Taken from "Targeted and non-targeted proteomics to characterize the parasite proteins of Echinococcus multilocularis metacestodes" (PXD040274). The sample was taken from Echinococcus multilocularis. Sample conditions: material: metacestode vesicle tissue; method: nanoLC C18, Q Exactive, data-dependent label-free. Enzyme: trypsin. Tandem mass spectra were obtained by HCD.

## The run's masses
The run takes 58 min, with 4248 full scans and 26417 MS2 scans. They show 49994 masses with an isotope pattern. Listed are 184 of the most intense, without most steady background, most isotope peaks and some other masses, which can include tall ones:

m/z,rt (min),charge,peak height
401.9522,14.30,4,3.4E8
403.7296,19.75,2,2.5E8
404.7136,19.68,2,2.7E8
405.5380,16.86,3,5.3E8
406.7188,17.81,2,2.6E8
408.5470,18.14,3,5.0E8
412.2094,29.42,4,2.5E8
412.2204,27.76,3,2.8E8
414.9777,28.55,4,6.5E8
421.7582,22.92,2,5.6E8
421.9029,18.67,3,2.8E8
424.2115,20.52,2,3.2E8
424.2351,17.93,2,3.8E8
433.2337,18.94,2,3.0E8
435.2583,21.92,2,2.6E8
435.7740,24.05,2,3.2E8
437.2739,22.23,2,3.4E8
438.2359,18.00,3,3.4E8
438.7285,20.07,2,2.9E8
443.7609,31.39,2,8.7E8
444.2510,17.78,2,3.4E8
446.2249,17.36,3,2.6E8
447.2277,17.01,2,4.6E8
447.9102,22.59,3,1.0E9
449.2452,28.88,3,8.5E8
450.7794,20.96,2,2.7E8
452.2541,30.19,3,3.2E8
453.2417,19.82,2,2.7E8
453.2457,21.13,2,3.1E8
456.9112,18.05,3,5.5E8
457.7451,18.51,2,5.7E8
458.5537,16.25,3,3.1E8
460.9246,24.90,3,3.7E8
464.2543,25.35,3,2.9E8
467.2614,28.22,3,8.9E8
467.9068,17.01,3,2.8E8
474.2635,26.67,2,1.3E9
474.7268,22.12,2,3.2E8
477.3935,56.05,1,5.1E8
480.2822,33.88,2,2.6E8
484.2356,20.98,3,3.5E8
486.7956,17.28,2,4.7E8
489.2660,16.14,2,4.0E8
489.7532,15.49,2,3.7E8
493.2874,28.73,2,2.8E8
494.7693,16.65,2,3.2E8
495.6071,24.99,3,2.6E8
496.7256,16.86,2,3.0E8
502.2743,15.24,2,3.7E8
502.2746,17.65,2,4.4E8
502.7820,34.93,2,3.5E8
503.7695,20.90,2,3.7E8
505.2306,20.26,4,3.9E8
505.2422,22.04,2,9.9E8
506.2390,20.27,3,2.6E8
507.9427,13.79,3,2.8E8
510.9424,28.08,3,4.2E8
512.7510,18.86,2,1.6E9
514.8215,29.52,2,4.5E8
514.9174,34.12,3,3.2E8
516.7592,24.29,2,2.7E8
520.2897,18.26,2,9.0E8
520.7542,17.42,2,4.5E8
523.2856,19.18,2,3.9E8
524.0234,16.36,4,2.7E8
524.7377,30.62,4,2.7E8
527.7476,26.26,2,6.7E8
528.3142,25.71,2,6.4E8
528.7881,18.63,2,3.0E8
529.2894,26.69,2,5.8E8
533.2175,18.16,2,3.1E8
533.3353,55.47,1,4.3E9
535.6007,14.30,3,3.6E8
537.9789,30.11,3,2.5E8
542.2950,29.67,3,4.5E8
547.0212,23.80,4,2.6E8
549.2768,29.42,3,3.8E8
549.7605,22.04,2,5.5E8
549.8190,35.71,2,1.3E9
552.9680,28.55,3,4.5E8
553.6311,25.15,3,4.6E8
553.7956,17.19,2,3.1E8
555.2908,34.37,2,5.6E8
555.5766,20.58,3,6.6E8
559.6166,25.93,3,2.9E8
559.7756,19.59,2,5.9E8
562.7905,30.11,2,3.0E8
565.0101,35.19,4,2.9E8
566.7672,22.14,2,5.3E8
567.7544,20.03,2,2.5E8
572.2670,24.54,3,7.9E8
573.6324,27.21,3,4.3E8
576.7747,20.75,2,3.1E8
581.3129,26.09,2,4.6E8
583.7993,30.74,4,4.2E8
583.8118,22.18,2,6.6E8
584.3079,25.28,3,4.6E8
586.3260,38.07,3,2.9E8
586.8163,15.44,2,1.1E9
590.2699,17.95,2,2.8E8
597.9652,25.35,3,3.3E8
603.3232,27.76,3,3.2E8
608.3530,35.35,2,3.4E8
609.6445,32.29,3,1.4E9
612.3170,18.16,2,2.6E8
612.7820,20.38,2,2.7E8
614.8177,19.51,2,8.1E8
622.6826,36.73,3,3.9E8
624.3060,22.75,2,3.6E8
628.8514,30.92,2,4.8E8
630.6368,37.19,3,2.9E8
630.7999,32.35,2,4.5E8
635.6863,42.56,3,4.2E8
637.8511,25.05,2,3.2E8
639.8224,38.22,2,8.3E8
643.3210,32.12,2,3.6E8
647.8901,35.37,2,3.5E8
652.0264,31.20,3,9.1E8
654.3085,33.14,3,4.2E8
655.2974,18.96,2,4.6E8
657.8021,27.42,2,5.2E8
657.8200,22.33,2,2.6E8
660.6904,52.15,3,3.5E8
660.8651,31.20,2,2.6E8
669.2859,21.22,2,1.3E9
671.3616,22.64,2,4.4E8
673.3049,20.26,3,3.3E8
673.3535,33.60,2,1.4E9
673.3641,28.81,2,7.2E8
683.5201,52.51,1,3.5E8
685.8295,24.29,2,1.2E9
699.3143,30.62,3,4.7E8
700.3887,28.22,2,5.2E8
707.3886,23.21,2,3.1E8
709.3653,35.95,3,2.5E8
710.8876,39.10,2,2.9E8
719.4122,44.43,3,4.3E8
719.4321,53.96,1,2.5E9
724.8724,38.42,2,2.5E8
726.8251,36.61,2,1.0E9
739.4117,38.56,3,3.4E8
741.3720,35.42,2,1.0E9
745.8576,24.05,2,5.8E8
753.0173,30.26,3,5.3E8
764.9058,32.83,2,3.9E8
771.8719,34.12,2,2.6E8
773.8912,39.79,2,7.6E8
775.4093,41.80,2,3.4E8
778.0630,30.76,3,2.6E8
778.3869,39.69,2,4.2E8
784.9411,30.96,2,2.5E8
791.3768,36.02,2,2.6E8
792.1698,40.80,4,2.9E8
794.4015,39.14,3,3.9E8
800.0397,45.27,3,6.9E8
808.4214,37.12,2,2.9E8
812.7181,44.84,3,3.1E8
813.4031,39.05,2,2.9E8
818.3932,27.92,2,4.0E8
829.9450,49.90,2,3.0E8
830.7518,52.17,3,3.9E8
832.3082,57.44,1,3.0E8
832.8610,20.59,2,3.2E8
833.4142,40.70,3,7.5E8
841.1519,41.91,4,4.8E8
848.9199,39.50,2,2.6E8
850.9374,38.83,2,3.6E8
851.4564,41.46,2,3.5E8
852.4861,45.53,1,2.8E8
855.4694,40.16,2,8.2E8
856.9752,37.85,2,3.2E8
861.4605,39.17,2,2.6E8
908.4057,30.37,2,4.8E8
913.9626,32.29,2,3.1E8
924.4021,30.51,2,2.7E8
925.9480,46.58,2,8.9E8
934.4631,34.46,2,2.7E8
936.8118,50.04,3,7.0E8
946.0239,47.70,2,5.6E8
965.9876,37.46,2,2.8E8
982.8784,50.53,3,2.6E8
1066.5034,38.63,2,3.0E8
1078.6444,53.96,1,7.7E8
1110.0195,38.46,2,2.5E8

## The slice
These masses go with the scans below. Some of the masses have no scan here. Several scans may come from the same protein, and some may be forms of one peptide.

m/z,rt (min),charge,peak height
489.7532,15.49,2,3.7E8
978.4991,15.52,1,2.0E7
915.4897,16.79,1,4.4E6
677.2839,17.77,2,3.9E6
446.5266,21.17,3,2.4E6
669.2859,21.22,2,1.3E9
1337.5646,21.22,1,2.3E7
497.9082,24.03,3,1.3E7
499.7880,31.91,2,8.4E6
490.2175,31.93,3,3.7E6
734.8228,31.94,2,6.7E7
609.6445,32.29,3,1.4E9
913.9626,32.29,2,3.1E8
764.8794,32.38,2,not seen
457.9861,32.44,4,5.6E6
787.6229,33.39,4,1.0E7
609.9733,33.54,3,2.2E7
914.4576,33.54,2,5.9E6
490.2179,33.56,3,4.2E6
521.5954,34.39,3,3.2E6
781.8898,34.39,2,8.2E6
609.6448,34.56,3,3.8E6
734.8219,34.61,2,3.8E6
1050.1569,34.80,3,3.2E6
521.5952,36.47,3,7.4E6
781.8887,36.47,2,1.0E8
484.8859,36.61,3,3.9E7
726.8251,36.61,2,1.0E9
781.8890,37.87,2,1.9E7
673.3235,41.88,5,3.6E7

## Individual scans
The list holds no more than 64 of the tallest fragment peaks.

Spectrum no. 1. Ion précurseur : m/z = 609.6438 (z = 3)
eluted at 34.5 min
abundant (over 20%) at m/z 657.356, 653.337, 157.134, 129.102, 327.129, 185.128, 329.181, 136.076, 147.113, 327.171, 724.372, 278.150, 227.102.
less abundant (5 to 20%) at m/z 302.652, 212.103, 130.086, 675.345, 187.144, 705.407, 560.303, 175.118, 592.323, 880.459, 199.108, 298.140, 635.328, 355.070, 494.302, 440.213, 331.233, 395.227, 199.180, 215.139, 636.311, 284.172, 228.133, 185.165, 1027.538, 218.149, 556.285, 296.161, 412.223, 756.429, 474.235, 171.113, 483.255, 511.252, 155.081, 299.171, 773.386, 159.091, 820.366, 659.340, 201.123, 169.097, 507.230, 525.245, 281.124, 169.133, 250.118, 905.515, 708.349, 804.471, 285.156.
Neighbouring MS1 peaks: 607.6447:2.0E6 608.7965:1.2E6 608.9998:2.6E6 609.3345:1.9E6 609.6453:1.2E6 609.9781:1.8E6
Sequence: AINPEAGFFGVAPGTNHK
Estimated confidence: high
Annotation: y1-H2O+ (129.102); y1-NH3+ (130.086); y1+ (147.113); a2+ (157.134); b2+ (185.128); GVA internal (228.133); y2+ (284.172); PEA internal (298.140); b3+ (299.171); y6++ (327.171); y8++ (412.223); PGTNH internal (507.230); y5+ (556.285); y6-H2O+ (635.328); y7+ (724.372); y9+ (880.459); y10+ (1027.538)

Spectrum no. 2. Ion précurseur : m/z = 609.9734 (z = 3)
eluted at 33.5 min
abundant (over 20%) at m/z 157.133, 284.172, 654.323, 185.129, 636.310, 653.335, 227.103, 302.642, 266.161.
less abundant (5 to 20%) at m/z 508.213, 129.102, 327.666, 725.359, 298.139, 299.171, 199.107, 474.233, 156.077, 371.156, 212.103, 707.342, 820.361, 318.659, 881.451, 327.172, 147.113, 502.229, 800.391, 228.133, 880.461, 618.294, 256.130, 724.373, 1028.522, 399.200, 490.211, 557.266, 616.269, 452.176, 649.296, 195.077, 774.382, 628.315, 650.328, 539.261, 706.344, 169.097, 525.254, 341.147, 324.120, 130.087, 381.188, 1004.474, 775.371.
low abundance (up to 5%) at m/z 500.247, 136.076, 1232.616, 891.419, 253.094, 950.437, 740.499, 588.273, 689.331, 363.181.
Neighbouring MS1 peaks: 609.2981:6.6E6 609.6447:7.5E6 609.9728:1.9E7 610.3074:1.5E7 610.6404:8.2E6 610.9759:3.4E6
Relative to scan 1, the neutral mass is about 0.99 Da heavier. Shared peaks include that scan's b2+, b3+, y1+ and y2+. Shifted by that mass, divided by the ion's charge: that scan's y5+ to 557.266, y6++ to 327.666, y7+ to 725.359, y9+ to 881.451, y10+ to 1028.522.
Sequence: AINPEAGFFGVAPGTN[Deamidated]HK
Estimated confidence: high
Annotation: y1-H2O+ (129.102); y1-NH3+ (130.087); y1+ (147.113); a2+ (157.133); AP internal (169.097); b2+ (185.129); PE-CO internal (199.107); NP internal (212.103); PE internal (227.103); IN internal (228.133); N[Deamidated]H internal (253.094); PGT internal (256.130); y2-H2O+ (266.161); y2+ (284.172); PEA internal (298.139); b3+ (299.171); y6-H2O++ (318.659); y6++ (327.666); NPE internal (341.147); y7++ (363.181); PGTN[Deamidated] internal (371.156); y3-H2O+ (381.188); y3+ (399.200); y4+ (500.247); PEAGF internal (502.229); PGTN[Deamidated]H internal (508.213); y5-H2O+ (539.261); y5+ (557.266); b7-NH3+ (636.310); PEAGFF internal (649.296); b7+ (653.335); y6+ (654.323); y7-H2O+ (707.342); y7+ (725.359); b8+ (800.391); y9+ (881.451); b10+ (1004.474); y10+ (1028.522); y12+ (1232.616)

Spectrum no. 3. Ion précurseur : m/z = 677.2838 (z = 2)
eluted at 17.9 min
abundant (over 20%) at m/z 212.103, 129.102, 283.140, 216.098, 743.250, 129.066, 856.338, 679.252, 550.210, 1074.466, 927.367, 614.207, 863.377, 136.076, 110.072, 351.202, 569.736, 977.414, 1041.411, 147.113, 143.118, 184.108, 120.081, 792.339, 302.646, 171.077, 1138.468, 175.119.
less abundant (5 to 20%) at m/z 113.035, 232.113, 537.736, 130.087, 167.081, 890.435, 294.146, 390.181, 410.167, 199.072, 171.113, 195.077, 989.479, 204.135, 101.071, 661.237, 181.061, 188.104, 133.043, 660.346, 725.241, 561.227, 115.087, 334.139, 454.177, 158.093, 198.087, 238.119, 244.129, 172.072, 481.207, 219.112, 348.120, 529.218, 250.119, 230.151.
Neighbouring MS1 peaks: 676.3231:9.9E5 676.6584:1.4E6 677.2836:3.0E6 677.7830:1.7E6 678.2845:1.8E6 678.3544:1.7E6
Sequence: TNPNALEC[Carbamidomethyl]C[Carbamidomethyl]M[Oxidation]K
Estimated confidence: high
Annotation: y1-H2O+ (129.102); y1-NH3+ (130.087); C(cam) immonium (133.043); y1+ (147.113); a2+ (188.104); b2-H2O+ (198.087); b2-NH3+ (199.072); b2+ (216.098); y2-CH4SO+ (230.151); PNA internal (283.140); y2+ (294.146); y3-CH4SO+ (390.181); b4-NH3+ (410.167); y3+ (454.177); b5-NH3+ (481.207); y9-CH4SO++ (537.736); y4-CH4SO+ (550.210); y9-NH3++ (561.227); y9++ (569.736); y4+ (614.207); y5-CH4SO+ (679.252); y5-H2O+ (725.241); y5+ (743.250); y6-CH4SO+ (792.339); y6+ (856.338); y7-CH4SO+ (863.377); y7+ (927.367); y8-CH4SO+ (977.414); y8+ (1041.411); y9-CH4SO+ (1074.466); y9+ (1138.468)

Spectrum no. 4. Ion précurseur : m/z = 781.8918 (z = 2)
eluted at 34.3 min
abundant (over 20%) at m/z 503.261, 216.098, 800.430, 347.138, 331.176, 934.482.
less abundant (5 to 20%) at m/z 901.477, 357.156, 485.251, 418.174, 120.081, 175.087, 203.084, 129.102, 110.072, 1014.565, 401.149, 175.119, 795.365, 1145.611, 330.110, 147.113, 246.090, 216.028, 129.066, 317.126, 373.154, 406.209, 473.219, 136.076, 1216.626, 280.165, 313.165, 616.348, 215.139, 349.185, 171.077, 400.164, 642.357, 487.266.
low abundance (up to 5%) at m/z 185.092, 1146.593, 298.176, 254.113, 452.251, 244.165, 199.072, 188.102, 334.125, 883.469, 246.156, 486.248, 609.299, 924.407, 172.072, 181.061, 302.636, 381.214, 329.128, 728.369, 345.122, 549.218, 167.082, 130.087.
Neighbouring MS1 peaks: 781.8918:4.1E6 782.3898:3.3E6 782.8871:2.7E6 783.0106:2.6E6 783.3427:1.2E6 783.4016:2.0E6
Sequence: TNMAMLTPSLPGW[Oxidation]K
Estimated confidence: high
Annotation: y1-H2O+ (129.102); y1-NH3+ (130.087); y1+ (147.113); PS-H2O internal (167.082); PS internal (185.092); a2+ (188.102); b2-NH3+ (199.072); MA internal (203.084); LT internal (215.139); b2+ (216.098); NM internal (246.090); PSL-H2O internal (280.165); PSL internal (298.176); NMA internal (317.126); b3-H2O+ (329.128); b3-NH3+ (330.110); y2-H2O+ (331.176); MAM internal (334.125); b3+ (347.138); y2+ (349.185); PGW[Oxidation] internal (357.156); b4-H2O+ (400.164); b4-NH3+ (401.149); y3+ (406.209); b4+ (418.174); PSLPG internal (452.251); y4-H2O+ (485.251); y4+ (503.261); b5+ (549.218); y5+ (616.348); y7+ (800.430); y8-H2O+ (883.469); y8+ (901.477); y9+ (1014.565); y10+ (1145.611); y11+ (1216.626)

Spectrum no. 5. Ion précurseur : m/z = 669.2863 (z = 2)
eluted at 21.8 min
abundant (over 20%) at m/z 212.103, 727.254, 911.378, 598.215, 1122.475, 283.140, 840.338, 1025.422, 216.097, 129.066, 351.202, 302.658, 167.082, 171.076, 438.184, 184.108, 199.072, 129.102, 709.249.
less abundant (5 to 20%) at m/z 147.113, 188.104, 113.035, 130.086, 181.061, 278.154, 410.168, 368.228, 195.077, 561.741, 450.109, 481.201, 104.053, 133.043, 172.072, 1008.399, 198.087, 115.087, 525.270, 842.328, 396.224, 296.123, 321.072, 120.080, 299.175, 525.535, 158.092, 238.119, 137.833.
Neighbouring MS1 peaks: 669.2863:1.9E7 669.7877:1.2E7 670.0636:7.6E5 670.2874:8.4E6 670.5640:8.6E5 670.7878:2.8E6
Compared with scan 3, the neutral mass is about 16.00 Da lighter. Recurring here: that scan's b2+ and y1+. Shifted by that mass: that scan's y2+ to 278.154, y3+ to 438.184, y4+ to 598.215, y5+ to 727.254, y6+ to 840.338.
Sequence: TNPNALEC[Carbamidomethyl]C[Carbamidomethyl]MK
Estimated confidence: high
Annotation: M immonium (104.053); y1-H2O+ (129.102); y1-NH3+ (130.086); C(cam) immonium (133.043); y1+ (147.113); NP-CO internal (184.108); a2+ (188.104); b2-H2O+ (198.087); b2-NH3+ (199.072); NP internal (212.103); b2+ (216.097); y2+ (278.154); PNA internal (283.140); b3-NH3+ (296.123); C[Carbamidomethyl]C[Carbamidomethyl] internal (321.072); PNAL internal (396.224); b4-NH3+ (410.168); y3+ (438.184); EC[Carbamidomethyl]C[Carbamidomethyl] internal (450.109); b5-NH3+ (481.201); PNALE internal (525.270); y9++ (561.741); y4+ (598.215); y5-H2O+ (709.249); y5+ (727.254); y6+ (840.338); y7+ (911.378); y8-NH3+ (1008.399); y8+ (1025.422); y9+ (1122.475)

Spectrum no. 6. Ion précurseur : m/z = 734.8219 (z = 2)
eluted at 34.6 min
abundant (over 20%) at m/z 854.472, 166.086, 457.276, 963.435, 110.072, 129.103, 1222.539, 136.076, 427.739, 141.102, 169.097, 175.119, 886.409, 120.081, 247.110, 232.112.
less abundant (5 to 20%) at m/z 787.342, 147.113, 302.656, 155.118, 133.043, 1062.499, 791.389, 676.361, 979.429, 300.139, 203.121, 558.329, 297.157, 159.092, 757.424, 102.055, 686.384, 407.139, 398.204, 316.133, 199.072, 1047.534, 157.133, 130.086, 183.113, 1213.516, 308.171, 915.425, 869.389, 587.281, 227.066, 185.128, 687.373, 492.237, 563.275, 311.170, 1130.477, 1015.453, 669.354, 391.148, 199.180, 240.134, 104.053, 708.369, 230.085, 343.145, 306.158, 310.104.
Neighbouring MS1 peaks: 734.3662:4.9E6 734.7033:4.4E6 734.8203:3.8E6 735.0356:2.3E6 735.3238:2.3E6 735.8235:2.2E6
Sequence: VM[Oxidation]C[Carbamidomethyl]VGDDIAWMR
Estimated confidence: high
Annotation: M immonium (104.053); C(cam) immonium (133.043); W immonium (159.092); y1+ (175.119); b2-CH4SO+ (183.113); b2+ (247.110); y2+ (306.158); b3-CH4SO+ (343.145); b3+ (407.139); y3+ (492.237); y4+ (563.275); y5+ (676.361); y6+ (791.389); y8+ (963.435); y9+ (1062.499); y10+ (1222.539)

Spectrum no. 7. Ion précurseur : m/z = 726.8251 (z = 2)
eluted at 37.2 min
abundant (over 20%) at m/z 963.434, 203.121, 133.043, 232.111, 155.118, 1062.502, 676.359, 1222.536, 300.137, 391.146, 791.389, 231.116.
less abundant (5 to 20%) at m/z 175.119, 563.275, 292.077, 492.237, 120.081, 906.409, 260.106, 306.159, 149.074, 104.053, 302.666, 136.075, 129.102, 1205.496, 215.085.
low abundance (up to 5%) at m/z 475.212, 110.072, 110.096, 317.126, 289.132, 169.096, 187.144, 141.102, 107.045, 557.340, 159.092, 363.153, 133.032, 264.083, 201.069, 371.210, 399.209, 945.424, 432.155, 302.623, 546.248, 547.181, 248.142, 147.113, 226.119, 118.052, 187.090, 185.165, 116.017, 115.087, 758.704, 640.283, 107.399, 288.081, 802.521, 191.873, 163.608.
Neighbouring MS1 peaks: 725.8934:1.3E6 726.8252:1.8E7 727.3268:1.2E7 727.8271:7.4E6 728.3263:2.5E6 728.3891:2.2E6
Relative to scan 6, the neutral mass is about 15.99 Da lighter. Recurring here: that scan's y2+, y3+, y4+, y5+, y6+, y8+, y9+ and y10+. Shifted by that mass: scan 6's b2+ to 231.116, b3+ to 391.146.
Sequence: VMC[Carbamidomethyl]VGDDIAWMR
Estimated confidence: high
Annotation: M immonium (104.053); C(cam) immonium (133.043); W immonium (159.092); y1+ (175.119); a2+ (203.121); b2+ (231.116); C[Carbamidomethyl]V-CO internal (232.111); C[Carbamidomethyl]V internal (260.106); MC[Carbamidomethyl]-CO internal (264.083); GDD internal (288.081); y2-NH3+ (289.132); MC[Carbamidomethyl] internal (292.077); y2+ (306.159); C[Carbamidomethyl]VG internal (317.126); a3+ (363.153); IAW internal (371.210); b3+ (391.146); C[Carbamidomethyl]VGD internal (432.155); y3-NH3+ (475.212); y3+ (492.237); y4-NH3+ (546.248); y4+ (563.275); y5+ (676.359); y6+ (791.389); y7+ (906.409); y8-H2O+ (945.424); y8+ (963.434); y9+ (1062.502); y10-NH3+ (1205.496); y10+ (1222.536)

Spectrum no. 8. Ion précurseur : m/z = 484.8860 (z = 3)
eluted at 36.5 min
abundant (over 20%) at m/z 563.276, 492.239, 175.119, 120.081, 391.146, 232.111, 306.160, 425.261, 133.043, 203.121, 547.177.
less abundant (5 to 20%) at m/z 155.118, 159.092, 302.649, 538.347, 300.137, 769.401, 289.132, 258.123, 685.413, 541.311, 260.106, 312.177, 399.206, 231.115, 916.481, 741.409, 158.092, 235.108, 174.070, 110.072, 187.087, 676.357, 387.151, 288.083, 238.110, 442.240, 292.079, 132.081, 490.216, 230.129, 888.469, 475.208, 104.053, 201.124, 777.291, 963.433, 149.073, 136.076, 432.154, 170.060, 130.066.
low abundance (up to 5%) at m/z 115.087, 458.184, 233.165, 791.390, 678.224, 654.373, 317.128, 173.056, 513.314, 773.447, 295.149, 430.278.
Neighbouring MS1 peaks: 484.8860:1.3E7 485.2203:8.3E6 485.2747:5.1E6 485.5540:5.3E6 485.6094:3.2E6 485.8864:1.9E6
The same neutral mass as scan 7, in a different charge state. Shared peaks include that scan's b3+, y1+, y2+, y3+, y4+, y5+, y6+ and y8+.
Sequence: VMC[Carbamidomethyl]VGDDIAWMR
Estimated confidence: high
Annotation: M immonium (104.053); C(cam) immonium (133.043); y1-NH3+ (158.092); W immonium (159.092); y1+ (175.119); a2+ (203.121); AW-CO internal (230.129); b2+ (231.115); C[Carbamidomethyl]V-CO internal (232.111); y3-NH3++ (238.110); AW internal (258.123); C[Carbamidomethyl]V internal (260.106); GDD internal (288.083); y2-NH3+ (289.132); MC[Carbamidomethyl] internal (292.079); y2+ (306.160); C[Carbamidomethyl]VG internal (317.128); VGDD internal (387.151); b3+ (391.146); C[Carbamidomethyl]VGD internal (432.154); y3-NH3+ (475.208); b4+ (490.216); y3+ (492.239); y4+ (563.276); y5+ (676.357); b7+ (777.291); y6+ (791.390); y8+ (963.433)
Probable second peptide in the scan: DGIRVPMFILHR [z=3] - b2+ (173.056); y2+ (312.177); y3+ (425.261); b4+ (442.240); y4+ (538.347); b5+ (541.311); y5+ (685.413); b7+ (769.401)

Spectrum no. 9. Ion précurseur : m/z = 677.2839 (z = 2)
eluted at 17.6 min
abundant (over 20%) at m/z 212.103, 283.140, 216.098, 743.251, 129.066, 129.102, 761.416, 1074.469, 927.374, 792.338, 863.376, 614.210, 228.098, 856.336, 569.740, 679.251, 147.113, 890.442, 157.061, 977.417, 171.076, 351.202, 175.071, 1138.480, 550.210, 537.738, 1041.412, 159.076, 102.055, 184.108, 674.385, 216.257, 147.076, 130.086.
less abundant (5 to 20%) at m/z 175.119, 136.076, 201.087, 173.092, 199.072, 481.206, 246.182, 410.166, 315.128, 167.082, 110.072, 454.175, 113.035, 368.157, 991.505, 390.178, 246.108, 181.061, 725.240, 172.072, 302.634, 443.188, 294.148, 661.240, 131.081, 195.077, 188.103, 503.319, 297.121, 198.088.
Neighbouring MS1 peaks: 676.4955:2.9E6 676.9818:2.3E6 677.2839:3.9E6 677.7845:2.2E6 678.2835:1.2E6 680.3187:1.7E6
The same precursor as scan 3 and at about the same time. Shared peaks include scan 3's y2+, y3+, y4+, y5+, y6+, y7+, y8+ and y9++.
Sequence: TNPNALEC[Carbamidomethyl]C[Carbamidomethyl]M[Oxidation]K
Estimated confidence: high
Annotation: E immonium (102.055); y1-H2O+ (129.102); y1-NH3+ (130.086); y1+ (147.113); a2+ (188.103); b2-H2O+ (198.088); b2-NH3+ (199.072); b2+ (216.098); PNA internal (283.140); y2+ (294.148); y3-CH4SO+ (390.178); b4-NH3+ (410.166); y3+ (454.175); b5-NH3+ (481.206); y9-CH4SO++ (537.738); y4-CH4SO+ (550.210); y9++ (569.740); y4+ (614.210); y5-CH4SO+ (679.251); y5-H2O+ (725.240); y5+ (743.251); y6-CH4SO+ (792.338); y6+ (856.336); y7-CH4SO+ (863.376); y7+ (927.374); y8-CH4SO+ (977.417); y8+ (1041.412); y9-CH4SO+ (1074.469)

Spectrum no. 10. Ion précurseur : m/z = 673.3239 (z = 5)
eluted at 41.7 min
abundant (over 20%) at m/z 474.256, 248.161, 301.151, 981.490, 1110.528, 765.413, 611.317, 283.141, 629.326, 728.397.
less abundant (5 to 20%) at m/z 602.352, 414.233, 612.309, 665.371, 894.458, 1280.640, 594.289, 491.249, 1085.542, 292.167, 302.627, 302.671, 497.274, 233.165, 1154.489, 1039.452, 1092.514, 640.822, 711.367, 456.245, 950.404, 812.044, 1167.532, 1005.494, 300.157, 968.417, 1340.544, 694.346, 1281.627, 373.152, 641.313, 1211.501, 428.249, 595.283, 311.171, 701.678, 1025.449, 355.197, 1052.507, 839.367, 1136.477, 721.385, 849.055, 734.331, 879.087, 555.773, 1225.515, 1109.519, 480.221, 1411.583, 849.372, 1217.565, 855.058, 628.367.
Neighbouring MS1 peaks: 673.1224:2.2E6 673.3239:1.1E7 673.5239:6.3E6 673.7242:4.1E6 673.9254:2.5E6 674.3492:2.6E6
Sequence: NSVLTNVAETDDGRFFWEGLESEYKPETK as its M+1 isotope
Estimated confidence: high
Annotation: y2+ (248.161); b3-H2O+ (283.141); YK internal (292.167); VAE internal (300.157); b3+ (301.151); KPE internal (355.197); WEG internal (373.152); b4+ (414.233); VLTN internal (428.249); y4-H2O+ (456.245); y4+ (474.256); y8++ (491.249); b5-H2O+ (497.274); y9++ (555.773); y5+ (602.352); b6-H2O+ (611.317); y10++ (612.309); b6+ (629.326); y11++ (640.822); y17+++ (701.678); b7-NH3+ (711.367); b7+ (728.397); y6+ (765.413); y20+++ (812.044); y21+++ (855.058); y7+ (894.458); y8+ (981.490); y9-H2O+ (1092.514); y18++ (1109.519); y9+ (1110.528); y20++ (1217.565); y11+ (1280.640)

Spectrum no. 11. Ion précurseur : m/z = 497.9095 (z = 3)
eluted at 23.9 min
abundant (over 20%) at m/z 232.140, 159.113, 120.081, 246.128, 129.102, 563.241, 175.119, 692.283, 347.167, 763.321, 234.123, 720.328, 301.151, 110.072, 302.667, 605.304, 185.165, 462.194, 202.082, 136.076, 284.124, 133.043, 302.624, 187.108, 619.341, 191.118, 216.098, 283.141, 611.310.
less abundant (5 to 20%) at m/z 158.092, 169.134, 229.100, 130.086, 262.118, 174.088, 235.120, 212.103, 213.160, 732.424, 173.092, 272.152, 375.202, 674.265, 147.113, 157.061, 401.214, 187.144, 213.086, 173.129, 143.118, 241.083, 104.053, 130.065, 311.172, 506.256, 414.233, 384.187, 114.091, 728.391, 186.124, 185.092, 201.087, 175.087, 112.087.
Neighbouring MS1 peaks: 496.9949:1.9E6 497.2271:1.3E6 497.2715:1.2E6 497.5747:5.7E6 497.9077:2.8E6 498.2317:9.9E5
Sequence: NSVLTNVAETDDGR as its M+1 isotope
Estimated confidence: high
Annotation: R-NH3 immonium (112.087); y1-NH3+ (158.092); y3++ (174.088); y1+ (175.119); b2+ (202.082); y2+ (232.140); b3-H2O+ (283.141); b3-NH3+ (284.124); b3+ (301.151); y3+ (347.167); b4+ (414.233); y4+ (462.194); y5+ (563.241); b6-H2O+ (611.310); y6+ (692.283); b7+ (728.391); y7+ (763.321)

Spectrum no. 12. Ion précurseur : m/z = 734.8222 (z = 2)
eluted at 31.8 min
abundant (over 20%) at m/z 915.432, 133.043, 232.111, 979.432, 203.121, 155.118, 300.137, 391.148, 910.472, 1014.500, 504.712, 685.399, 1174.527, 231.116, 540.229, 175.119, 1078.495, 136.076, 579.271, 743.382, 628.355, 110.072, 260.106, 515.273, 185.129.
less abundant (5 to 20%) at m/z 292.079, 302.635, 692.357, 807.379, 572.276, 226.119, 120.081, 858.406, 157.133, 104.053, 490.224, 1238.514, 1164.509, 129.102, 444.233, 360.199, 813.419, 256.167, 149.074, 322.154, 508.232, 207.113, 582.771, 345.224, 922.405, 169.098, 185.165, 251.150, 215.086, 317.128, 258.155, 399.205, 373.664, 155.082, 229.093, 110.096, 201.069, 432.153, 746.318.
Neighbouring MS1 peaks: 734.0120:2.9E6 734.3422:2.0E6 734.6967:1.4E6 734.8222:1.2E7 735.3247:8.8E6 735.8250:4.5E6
Against scan 8, the neutral mass is about 15.99 Da heavier. Recurring here: scan 8's b2+, b3+, b4+ and y1+. Shifted by that mass: scan 8's y2+ to 322.154, y3+ to 508.232, y4+ to 579.271, y5+ to 692.357, y6+ to 807.379.
Sequence: VMC[Carbamidomethyl]VGDDIAWM[Oxidation]R
Estimated confidence: high
Annotation: M immonium (104.053); C(cam) immonium (133.043); y1+ (175.119); a2+ (203.121); b2+ (231.116); y2-CH4SO+ (258.155); C[Carbamidomethyl]VG internal (317.128); y2+ (322.154); b3+ (391.148); C[Carbamidomethyl]VGD internal (432.153); y3-CH4SO+ (444.233); b4+ (490.224); y3+ (508.232); y4-CH4SO+ (515.273); y4+ (579.271); y5-CH4SO+ (628.355); y5+ (692.357); y6-CH4SO+ (743.382); y6+ (807.379); y7-CH4SO+ (858.406); y8-CH4SO+ (915.432); y7+ (922.405); y8+ (979.432); y9-CH4SO+ (1014.500); y9+ (1078.495); y10-CH4SO+ (1174.527); y10+ (1238.514)

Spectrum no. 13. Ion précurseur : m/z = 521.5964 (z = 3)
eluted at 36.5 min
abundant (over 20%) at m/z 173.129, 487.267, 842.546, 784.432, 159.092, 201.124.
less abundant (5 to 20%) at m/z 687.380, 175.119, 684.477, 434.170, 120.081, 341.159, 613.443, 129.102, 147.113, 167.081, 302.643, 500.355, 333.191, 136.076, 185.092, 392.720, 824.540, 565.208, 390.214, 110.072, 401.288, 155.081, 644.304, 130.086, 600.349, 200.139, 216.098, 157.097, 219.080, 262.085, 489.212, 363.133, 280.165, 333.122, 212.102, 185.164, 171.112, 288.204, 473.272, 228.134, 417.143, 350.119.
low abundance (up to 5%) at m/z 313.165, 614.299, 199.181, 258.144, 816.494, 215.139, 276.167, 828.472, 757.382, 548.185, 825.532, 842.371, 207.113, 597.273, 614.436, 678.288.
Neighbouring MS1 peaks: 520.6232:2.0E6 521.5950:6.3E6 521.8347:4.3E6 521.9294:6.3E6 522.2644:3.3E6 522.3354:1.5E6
Sequence: TNM[Oxidation]AMLTPSLPGWK
Estimated confidence: high
Annotation: y1-H2O+ (129.102); y1-NH3+ (130.086); y1+ (147.113); W immonium (159.092); b2+ (216.098); NM[Oxidation]A internal (333.122); y2+ (333.191); PGW internal (341.159); M[Oxidation]AM internal (350.119); b3+ (363.133); y3+ (390.214); y7++ (392.720); b4-NH3+ (417.143); b4+ (434.170); y4+ (487.267); b5-NH3+ (548.185); b5+ (565.208); y5+ (600.349); b6-CH4SO+ (614.299); b6+ (678.288); y6+ (687.380); y7+ (784.432)

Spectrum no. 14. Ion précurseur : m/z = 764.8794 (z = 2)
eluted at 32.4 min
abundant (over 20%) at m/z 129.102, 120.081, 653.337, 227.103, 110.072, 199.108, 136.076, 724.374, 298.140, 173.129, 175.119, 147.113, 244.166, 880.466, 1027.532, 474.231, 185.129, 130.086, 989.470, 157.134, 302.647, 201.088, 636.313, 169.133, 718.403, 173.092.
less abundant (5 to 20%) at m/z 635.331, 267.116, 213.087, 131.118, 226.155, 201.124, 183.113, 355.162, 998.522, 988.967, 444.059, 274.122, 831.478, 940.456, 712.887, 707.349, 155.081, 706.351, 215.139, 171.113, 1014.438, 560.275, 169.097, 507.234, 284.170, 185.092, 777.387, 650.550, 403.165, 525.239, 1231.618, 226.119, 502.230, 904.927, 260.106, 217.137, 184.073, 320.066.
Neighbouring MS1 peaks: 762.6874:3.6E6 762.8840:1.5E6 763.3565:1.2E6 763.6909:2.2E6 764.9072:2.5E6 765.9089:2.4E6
Against scan 1, this peptide measures about 298.17 Da lighter. The peaks in common include that scan's y1+, y2+, y7+, y9+ and y10+.
Sequence: PEAGFFGVAPGTNHK
Estimated confidence: high
Annotation: H immonium (110.072); F immonium (120.081); y1-H2O+ (129.102); y1-NH3+ (130.086); y1+ (147.113); PG internal (155.081); AP internal (169.097); VA internal (171.113); EA-CO internal (173.092); a2+ (199.108); EA internal (201.088); APG internal (226.119); b2+ (227.103); y2+ (284.170); b3+ (298.140); b4+ (355.162); b5+ (502.230); PGTNH internal (507.234); y6-H2O+ (635.331); y6-NH3+ (636.313); y6+ (653.337); y7-NH3+ (707.349); y7+ (724.374); y9+ (880.466); y10+ (1027.532); y12+ (1231.618)

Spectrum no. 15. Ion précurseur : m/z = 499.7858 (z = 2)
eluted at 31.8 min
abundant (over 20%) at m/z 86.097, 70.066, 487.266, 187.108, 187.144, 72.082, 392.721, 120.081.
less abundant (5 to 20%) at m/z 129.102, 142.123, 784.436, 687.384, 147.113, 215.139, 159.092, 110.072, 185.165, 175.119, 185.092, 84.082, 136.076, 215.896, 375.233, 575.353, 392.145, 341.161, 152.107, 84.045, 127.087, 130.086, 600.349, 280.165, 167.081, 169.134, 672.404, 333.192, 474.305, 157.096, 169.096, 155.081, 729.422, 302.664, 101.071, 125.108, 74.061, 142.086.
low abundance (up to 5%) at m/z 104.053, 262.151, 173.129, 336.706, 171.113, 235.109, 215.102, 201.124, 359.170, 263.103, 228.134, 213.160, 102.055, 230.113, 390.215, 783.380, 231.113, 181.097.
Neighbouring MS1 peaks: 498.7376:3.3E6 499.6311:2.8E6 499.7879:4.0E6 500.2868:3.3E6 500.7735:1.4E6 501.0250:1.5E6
Compared with scan 13, this peptide measures about 564.21 Da lighter. Shared peaks include scan 13's y1+, y2+, y3+, y4+, y5+, y6+, y7+ and y7++.
Sequence: LTPSLPGWK
Estimated confidence: high
Annotation: P immonium (70.066); T immonium (74.061); K-NH3 immonium (84.082); L/I immonium (86.097); PG-CO internal (127.087); y1-H2O+ (129.102); y1-NH3+ (130.086); y1+ (147.113); PG internal (155.081); PS-CO internal (157.096); W immonium (159.092); PS-H2O internal (167.081); SL-CO internal (173.129); PS internal (185.092); a2+ (187.144); SL internal (201.124); b2+ (215.139); y2+ (333.192); PGW internal (341.161); y3+ (390.215); y7++ (392.721); y4+ (487.266); y5+ (600.349); y6+ (687.384); y7+ (784.436)

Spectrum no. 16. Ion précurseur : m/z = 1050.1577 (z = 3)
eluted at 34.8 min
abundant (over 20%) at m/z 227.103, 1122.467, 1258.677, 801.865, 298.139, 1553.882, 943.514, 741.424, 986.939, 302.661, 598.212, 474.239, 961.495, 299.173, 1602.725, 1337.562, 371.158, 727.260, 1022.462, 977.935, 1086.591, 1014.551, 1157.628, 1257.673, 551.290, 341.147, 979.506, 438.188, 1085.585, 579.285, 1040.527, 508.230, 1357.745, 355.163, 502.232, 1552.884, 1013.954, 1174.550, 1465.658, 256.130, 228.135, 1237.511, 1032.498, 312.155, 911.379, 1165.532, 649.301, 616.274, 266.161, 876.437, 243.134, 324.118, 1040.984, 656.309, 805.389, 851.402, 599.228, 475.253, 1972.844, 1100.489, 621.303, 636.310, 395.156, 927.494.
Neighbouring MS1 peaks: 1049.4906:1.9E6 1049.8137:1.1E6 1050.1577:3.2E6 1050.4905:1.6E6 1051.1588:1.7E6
Sequence: AINPEAGFFGVAPGTN[Deamidated]HKTNPNALEC[Carbamidomethyl]C[Carbamidomethyl]MK as its M+2 isotope
Estimated confidence: fairly high
Annotation: GVA internal (228.135); PGT internal (256.130); PEA internal (298.139); b3+ (299.173); NPE internal (341.147); PEAG internal (355.163); PGTN[Deamidated] internal (371.158); y3+ (438.188); PEAGF internal (502.232); b6-NH3+ (579.285); y4+ (598.212); b7-NH3+ (636.310); PEAGFF internal (649.301); y5+ (727.260); y13++ (801.865); y7+ (911.379); y17-H2O++ (977.935); y17++ (986.939); y18-NH3++ (1013.954); y18++ (1022.462); y20++ (1100.489); y9+ (1122.467); y21-NH3++ (1165.532); y11+ (1337.562); y12+ (1465.658); y13+ (1602.725); y17+ (1972.844)

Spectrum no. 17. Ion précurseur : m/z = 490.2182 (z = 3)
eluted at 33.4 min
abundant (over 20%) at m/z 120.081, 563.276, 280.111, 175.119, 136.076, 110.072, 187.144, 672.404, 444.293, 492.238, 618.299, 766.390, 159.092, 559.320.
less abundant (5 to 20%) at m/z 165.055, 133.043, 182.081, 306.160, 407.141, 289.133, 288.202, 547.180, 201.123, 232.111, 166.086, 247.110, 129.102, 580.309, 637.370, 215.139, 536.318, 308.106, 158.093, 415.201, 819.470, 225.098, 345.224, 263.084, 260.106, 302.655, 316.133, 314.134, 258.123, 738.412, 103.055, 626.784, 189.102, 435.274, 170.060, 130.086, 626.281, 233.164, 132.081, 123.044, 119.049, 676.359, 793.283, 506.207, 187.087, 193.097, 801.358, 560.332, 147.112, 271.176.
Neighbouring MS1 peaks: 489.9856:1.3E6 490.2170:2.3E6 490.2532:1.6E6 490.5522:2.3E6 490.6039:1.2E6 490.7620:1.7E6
The same neutral mass as scan 6, at another charge. The peaks in common include scan 6's b2+, b3+, y1+, y2+, y3+, y4+ and y5+.
Sequence: VM[Oxidation]C[Carbamidomethyl]VGDDIAWMR
Estimated confidence: high
Annotation: C(cam) immonium (133.043); y1-NH3+ (158.093); W immonium (159.092); y1+ (175.119); b2+ (247.110); y2-NH3+ (289.133); y2+ (306.160); b3+ (407.141); y3+ (492.238); b4+ (506.207); y4+ (563.276); y5+ (676.359); b7+ (793.283)

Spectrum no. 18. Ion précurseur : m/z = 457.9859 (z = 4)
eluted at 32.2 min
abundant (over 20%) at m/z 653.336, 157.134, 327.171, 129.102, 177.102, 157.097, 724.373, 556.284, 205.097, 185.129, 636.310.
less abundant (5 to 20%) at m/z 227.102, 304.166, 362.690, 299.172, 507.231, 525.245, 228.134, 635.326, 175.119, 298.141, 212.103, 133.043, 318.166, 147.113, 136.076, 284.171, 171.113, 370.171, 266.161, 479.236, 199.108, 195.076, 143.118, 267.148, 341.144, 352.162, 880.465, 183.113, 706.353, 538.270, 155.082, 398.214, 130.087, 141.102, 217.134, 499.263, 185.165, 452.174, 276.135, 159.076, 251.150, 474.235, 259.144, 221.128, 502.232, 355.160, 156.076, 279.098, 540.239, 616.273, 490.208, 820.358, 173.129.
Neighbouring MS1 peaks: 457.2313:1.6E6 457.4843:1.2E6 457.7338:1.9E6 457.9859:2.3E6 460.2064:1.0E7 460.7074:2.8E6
Sequence: AINPEAGFFGVAPGTNHK as its M+2 isotope
Estimated confidence: high
Annotation: y1-H2O+ (129.102); y1-NH3+ (130.087); VA-CO internal (143.118); y1+ (147.113); PG internal (155.082); GV internal (157.097); a2+ (157.134); GT internal (159.076); VA internal (171.113); GF-CO internal (177.102); b2+ (185.129); PE-CO internal (199.108); GF internal (205.097); NP internal (212.103); PE internal (227.102); IN internal (228.134); y2-H2O+ (266.161); y2-NH3+ (267.148); AGF internal (276.135); y2+ (284.171); PEA internal (298.141); b3+ (299.172); FGV internal (304.166); y6-H2O++ (318.166); y6++ (327.171); NPE internal (341.144); PEAG internal (355.160); y7++ (362.690); PGTN internal (370.171); y3+ (398.214); y4+ (499.263); PEAGF internal (502.232); PGTNH internal (507.231); y5-H2O+ (538.270); y5+ (556.284); y7+ (724.373); y9+ (880.465)

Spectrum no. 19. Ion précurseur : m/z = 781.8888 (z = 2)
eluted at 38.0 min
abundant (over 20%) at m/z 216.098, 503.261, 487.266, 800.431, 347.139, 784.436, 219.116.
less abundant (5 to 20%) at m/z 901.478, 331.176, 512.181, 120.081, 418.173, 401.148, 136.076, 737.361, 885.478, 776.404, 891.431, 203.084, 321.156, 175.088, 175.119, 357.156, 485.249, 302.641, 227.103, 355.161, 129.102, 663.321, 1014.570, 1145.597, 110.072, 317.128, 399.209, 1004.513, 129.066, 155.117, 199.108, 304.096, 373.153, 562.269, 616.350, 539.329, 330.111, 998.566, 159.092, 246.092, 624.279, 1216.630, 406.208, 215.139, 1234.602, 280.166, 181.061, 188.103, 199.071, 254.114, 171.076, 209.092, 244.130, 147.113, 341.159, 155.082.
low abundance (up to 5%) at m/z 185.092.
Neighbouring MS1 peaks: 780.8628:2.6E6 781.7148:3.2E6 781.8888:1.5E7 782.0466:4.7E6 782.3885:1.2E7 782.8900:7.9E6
Same precursor as scan 4, but 4 min later. The peaks in common include scan 4's y3+, y4+, y5+, y7+, y8+, y9+, y10+ and y11+.
Sequence: TNMAMLTPSLPGW[Oxidation]K
Estimated confidence: fairly high
Could also be: TNMAMLTPSLP[Oxidation]GWK (very low)
The doubt is over which residue is modified.
Annotation for the leading candidate: y1-H2O+ (129.102); y1+ (147.113); PG internal (155.082); W immonium (159.092); PS internal (185.092); a2+ (188.103); b2-NH3+ (199.071); TP internal (199.108); MA internal (203.084); LT internal (215.139); b2+ (216.098); NM internal (246.092); NMA internal (317.128); b3-NH3+ (330.111); y2-H2O+ (331.176); b3+ (347.139); PGW[Oxidation] internal (357.156); b4-NH3+ (401.148); y3+ (406.208); b4+ (418.173); y4-H2O+ (485.249); y4+ (503.261); y5+ (616.350); y7+ (800.431); y8+ (901.478); y9+ (1014.570); y10+ (1145.597); y11+ (1216.630)

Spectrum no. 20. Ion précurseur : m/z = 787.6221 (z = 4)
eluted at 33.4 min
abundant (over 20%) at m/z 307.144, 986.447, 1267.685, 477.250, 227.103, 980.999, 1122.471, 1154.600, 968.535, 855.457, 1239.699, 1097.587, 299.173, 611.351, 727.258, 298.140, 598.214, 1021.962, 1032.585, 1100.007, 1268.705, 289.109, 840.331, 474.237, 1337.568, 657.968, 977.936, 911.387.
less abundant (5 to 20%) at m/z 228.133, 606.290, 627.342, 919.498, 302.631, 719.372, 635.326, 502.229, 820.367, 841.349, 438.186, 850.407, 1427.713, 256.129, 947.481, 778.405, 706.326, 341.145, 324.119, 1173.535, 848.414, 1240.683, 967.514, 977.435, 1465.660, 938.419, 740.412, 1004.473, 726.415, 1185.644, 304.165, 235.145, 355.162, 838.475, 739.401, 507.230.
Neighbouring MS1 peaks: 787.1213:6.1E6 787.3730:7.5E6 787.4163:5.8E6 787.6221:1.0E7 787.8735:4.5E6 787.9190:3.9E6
Sequence: AINPEAGFFGVAPGTNHKTNPNALEC[Carbamidomethyl]C[Carbamidomethyl]MK as its M+2 isotope
Estimated confidence: high
Annotation: GVA internal (228.133); PGT internal (256.129); PEA internal (298.140); b3+ (299.173); FGV internal (304.165); NPE internal (341.145); PEAG internal (355.162); y3+ (438.186); PEAGF internal (502.229); PGTNH internal (507.230); y4+ (598.214); b7-H2O+ (635.326); y17+++ (657.968); y5+ (727.258); y6+ (840.331); y7+ (911.387); y17-H2O++ (977.435); y17-NH3++ (977.936); y17++ (986.447); b10+ (1004.473); y18++ (1021.962); y20++ (1100.007); y9+ (1122.471); y21++ (1173.535); y11+ (1337.568); y12+ (1465.660)

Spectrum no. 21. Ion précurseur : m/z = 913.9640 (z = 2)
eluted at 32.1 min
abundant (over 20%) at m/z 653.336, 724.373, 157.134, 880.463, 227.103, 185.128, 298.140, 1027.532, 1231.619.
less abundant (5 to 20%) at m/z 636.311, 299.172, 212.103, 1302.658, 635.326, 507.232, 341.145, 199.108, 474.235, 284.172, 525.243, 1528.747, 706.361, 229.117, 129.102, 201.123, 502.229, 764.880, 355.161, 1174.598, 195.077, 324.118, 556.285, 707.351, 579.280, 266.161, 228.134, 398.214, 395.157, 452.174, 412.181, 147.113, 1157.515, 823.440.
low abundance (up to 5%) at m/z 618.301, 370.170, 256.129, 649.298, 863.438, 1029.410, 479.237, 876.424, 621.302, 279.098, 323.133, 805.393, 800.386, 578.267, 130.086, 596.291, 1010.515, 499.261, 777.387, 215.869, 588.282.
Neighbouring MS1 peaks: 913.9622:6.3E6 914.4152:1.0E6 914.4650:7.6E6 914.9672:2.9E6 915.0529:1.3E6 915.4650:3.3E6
The same neutral mass as scan 1, in a different charge state, but 2 min earlier. The peaks in common include that scan's b2+, b3+, y1+, y2+, y5+, y7+, y9+ and y10+.
Sequence: AINPEAGFFGVAPGTNHK
Estimated confidence: high
Annotation: y1-H2O+ (129.102); y1-NH3+ (130.086); y1+ (147.113); a2+ (157.134); b2+ (185.128); PE-CO internal (199.108); NP internal (212.103); PE internal (227.103); IN internal (228.134); PGT internal (256.129); y2-H2O+ (266.161); y2+ (284.172); PEA internal (298.140); b3+ (299.172); NPE-H2O internal (323.133); NPE internal (341.145); PEAG internal (355.161); PGTN internal (370.170); y3+ (398.214); NPEA internal (412.181); y4+ (499.261); PEAGF internal (502.229); PGTNH internal (507.232); y5+ (556.285); b6-NH3+ (579.280); PEAGFF internal (649.298); y7-H2O+ (706.361); y7-NH3+ (707.351); y7+ (724.373); y15++ (764.880); b8+ (800.386); y8+ (823.440); y9-NH3+ (863.438); y9+ (880.463); y10-NH3+ (1010.515); y10+ (1027.532); b12+ (1174.598); y12+ (1231.619); y13+ (1302.658); y15+ (1528.747)

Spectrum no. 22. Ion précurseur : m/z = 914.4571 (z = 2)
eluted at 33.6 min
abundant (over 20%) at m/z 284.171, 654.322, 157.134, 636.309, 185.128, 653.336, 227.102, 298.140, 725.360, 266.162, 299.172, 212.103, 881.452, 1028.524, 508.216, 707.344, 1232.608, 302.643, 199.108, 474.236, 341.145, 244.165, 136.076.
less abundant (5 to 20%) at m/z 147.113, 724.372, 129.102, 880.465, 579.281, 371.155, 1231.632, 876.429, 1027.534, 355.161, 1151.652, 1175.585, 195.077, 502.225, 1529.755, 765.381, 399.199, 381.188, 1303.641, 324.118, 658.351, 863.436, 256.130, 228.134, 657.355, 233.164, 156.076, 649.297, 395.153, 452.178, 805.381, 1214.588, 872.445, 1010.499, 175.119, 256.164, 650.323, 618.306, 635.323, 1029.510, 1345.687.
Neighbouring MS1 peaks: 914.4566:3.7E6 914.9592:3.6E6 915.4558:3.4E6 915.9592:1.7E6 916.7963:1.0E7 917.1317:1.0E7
The same neutral mass as scan 2, in a different charge state and at about the same time. Shared peaks include that scan's y1+, y2+, y3+, y6+, y7+, y9+, y10+ and y12+.
Sequence: AINPEAGFFGVAPGTN[Deamidated]HK
Estimated confidence: high
Annotation: y1-H2O+ (129.102); y1+ (147.113); a2+ (157.134); b2+ (185.128); PE-CO internal (199.108); NP internal (212.103); PE internal (227.102); IN internal (228.134); PGT internal (256.130); y2-H2O+ (266.162); y2+ (284.171); PEA internal (298.140); b3+ (299.172); NPE internal (341.145); PEAG internal (355.161); PGTN[Deamidated] internal (371.155); y3-H2O+ (381.188); y3+ (399.199); PGTN[Deamidated]H internal (508.216); b6-NH3+ (579.281); b7-H2O+ (635.323); b7-NH3+ (636.309); PEAGFF internal (649.297); b7+ (653.336); y6+ (654.322); y7-H2O+ (707.344); y7+ (725.360); y15++ (765.381); y9-H2O+ (863.436); y9+ (881.452); y10-H2O+ (1010.499); y10+ (1028.524); y11+ (1175.585); y12-H2O+ (1214.588); y12+ (1232.608); y13+ (1303.641); y15+ (1529.755)

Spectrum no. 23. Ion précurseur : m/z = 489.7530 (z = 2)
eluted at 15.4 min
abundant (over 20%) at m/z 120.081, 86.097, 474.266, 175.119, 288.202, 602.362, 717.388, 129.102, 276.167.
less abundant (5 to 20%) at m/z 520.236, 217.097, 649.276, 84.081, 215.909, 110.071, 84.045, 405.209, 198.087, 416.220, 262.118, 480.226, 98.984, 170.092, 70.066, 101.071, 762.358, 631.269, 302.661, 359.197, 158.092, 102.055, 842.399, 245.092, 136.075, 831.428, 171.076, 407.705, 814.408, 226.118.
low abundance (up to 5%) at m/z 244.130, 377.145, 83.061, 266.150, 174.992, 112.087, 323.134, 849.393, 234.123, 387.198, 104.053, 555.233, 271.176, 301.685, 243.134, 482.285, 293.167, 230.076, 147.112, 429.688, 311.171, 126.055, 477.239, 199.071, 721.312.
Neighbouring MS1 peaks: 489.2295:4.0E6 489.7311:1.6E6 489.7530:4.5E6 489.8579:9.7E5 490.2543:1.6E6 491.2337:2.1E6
Sequence: FNDKGELR
Estimated confidence: high
Annotation: E-H2O immonium (84.045); K-NH3 immonium (84.081); L/I immonium (86.097); E immonium (102.055); R-NH3 immonium (112.087); F immonium (120.081); y1-NH3+ (158.092); y1+ (175.119); ND internal (230.076); a2+ (234.123); EL internal (243.134); DK internal (244.130); b2-NH3+ (245.092); b2+ (262.118); y2-NH3+ (271.176); y2+ (288.202); y5++ (301.685); y6++ (359.197); b3+ (377.145); y7-NH3++ (407.705); y7++ (416.220); y4+ (474.266); y5+ (602.362); y6+ (717.388); y7-NH3+ (814.408); y7+ (831.428)

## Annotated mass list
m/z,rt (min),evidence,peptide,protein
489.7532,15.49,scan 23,FNDKGELR,phosphoenolpyruvate carboxykinase (GTP) (I3NX80)
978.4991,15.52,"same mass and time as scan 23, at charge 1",FNDKGELR,phosphoenolpyruvate carboxykinase (GTP) (I3NX80)
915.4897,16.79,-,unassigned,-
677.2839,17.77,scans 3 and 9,TNPNALEC[Carbamidomethyl]C[Carbamidomethyl]M[Oxidation]K,phosphoenolpyruvate carboxykinase (GTP) (I3NX80)
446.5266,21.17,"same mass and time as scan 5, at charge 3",TNPNALEC[Carbamidomethyl]C[Carbamidomethyl]MK,phosphoenolpyruvate carboxykinase (GTP) (I3NX80)
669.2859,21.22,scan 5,TNPNALEC[Carbamidomethyl]C[Carbamidomethyl]MK,phosphoenolpyruvate carboxykinase (GTP) (I3NX80)
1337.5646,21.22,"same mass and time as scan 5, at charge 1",TNPNALEC[Carbamidomethyl]C[Carbamidomethyl]MK,phosphoenolpyruvate carboxykinase (GTP) (I3NX80)
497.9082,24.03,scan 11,NSVLTNVAETDDGR as its M+1 isotope,phosphoenolpyruvate carboxykinase (GTP) (I3NX80)
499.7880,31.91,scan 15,LTPSLPGWK,phosphoenolpyruvate carboxykinase (GTP) (I3NX80)
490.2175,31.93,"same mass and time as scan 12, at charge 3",VMC[Carbamidomethyl]VGDDIAWM[Oxidation]R,phosphoenolpyruvate carboxykinase (GTP) (I3NX80)
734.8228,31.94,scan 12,VMC[Carbamidomethyl]VGDDIAWM[Oxidation]R,phosphoenolpyruvate carboxykinase (GTP) (I3NX80)
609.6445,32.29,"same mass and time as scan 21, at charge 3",AINPEAGFFGVAPGTNHK,phosphoenolpyruvate carboxykinase (GTP) (I3NX80)
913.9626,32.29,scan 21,AINPEAGFFGVAPGTNHK,phosphoenolpyruvate carboxykinase (GTP) (I3NX80)
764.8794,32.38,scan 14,PEAGFFGVAPGTNHK,phosphoenolpyruvate carboxykinase (GTP) (I3NX80)
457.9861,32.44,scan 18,AINPEAGFFGVAPGTNHK as its M+2 isotope,phosphoenolpyruvate carboxykinase (GTP) (I3NX80)
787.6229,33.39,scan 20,AINPEAGFFGVAPGTNHKTNPNALEC[Carbamidomethyl]C[Carbamidomethyl]MK as its M+2 isotope,phosphoenolpyruvate carboxykinase (GTP) (I3NX80)
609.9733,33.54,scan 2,AINPEAGFFGVAPGTN[Deamidated]HK,phosphoenolpyruvate carboxykinase (GTP) (I3NX80)
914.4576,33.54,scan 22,AINPEAGFFGVAPGTN[Deamidated]HK,phosphoenolpyruvate carboxykinase (GTP) (I3NX80)
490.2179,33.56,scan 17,VM[Oxidation]C[Carbamidomethyl]VGDDIAWMR,phosphoenolpyruvate carboxykinase (GTP) (I3NX80)
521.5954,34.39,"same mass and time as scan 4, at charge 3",TNMAMLTPSLPGW[Oxidation]K,phosphoenolpyruvate carboxykinase (GTP) (I3NX80)
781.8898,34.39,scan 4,TNMAMLTPSLPGW[Oxidation]K,phosphoenolpyruvate carboxykinase (GTP) (I3NX80)
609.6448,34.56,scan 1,AINPEAGFFGVAPGTNHK,phosphoenolpyruvate carboxykinase (GTP) (I3NX80)
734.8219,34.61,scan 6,VM[Oxidation]C[Carbamidomethyl]VGDDIAWMR,phosphoenolpyruvate carboxykinase (GTP) (I3NX80)
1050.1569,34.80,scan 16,AINPEAGFFGVAPGTN[Deamidated]HKTNPNALEC[Carbamidomethyl]C[Carbamidomethyl]MK as its M+2 isotope,phosphoenolpyruvate carboxykinase (GTP) (I3NX80)
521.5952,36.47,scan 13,TNM[Oxidation]AMLTPSLPGWK,phosphoenolpyruvate carboxykinase (GTP) (I3NX80)
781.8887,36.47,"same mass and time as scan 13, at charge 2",TNM[Oxidation]AMLTPSLPGWK,phosphoenolpyruvate carboxykinase (GTP) (I3NX80)
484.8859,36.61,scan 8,VMC[Carbamidomethyl]VGDDIAWMR,phosphoenolpyruvate carboxykinase (GTP) (I3NX80)
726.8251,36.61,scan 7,VMC[Carbamidomethyl]VGDDIAWMR,phosphoenolpyruvate carboxykinase (GTP) (I3NX80)
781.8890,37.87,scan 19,TNMAMLTPSLPGW[Oxidation]K (site uncertain),phosphoenolpyruvate carboxykinase (GTP) (I3NX80)
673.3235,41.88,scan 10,NSVLTNVAETDDGRFFWEGLESEYKPETK as its M+1 isotope,phosphoenolpyruvate carboxykinase (GTP) (I3NX80)

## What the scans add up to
- Scans 1, 2, 3, 4, 5, 6, 7, 8, 9, 10, 11, 12, 13, 14, 15, 16, 17, 18, 19, 20, 21, 22 and 23: 10 peptides of phosphoenolpyruvate carboxykinase (GTP) (I3NX80). These scans cover residues 313-404 of its 644 residues.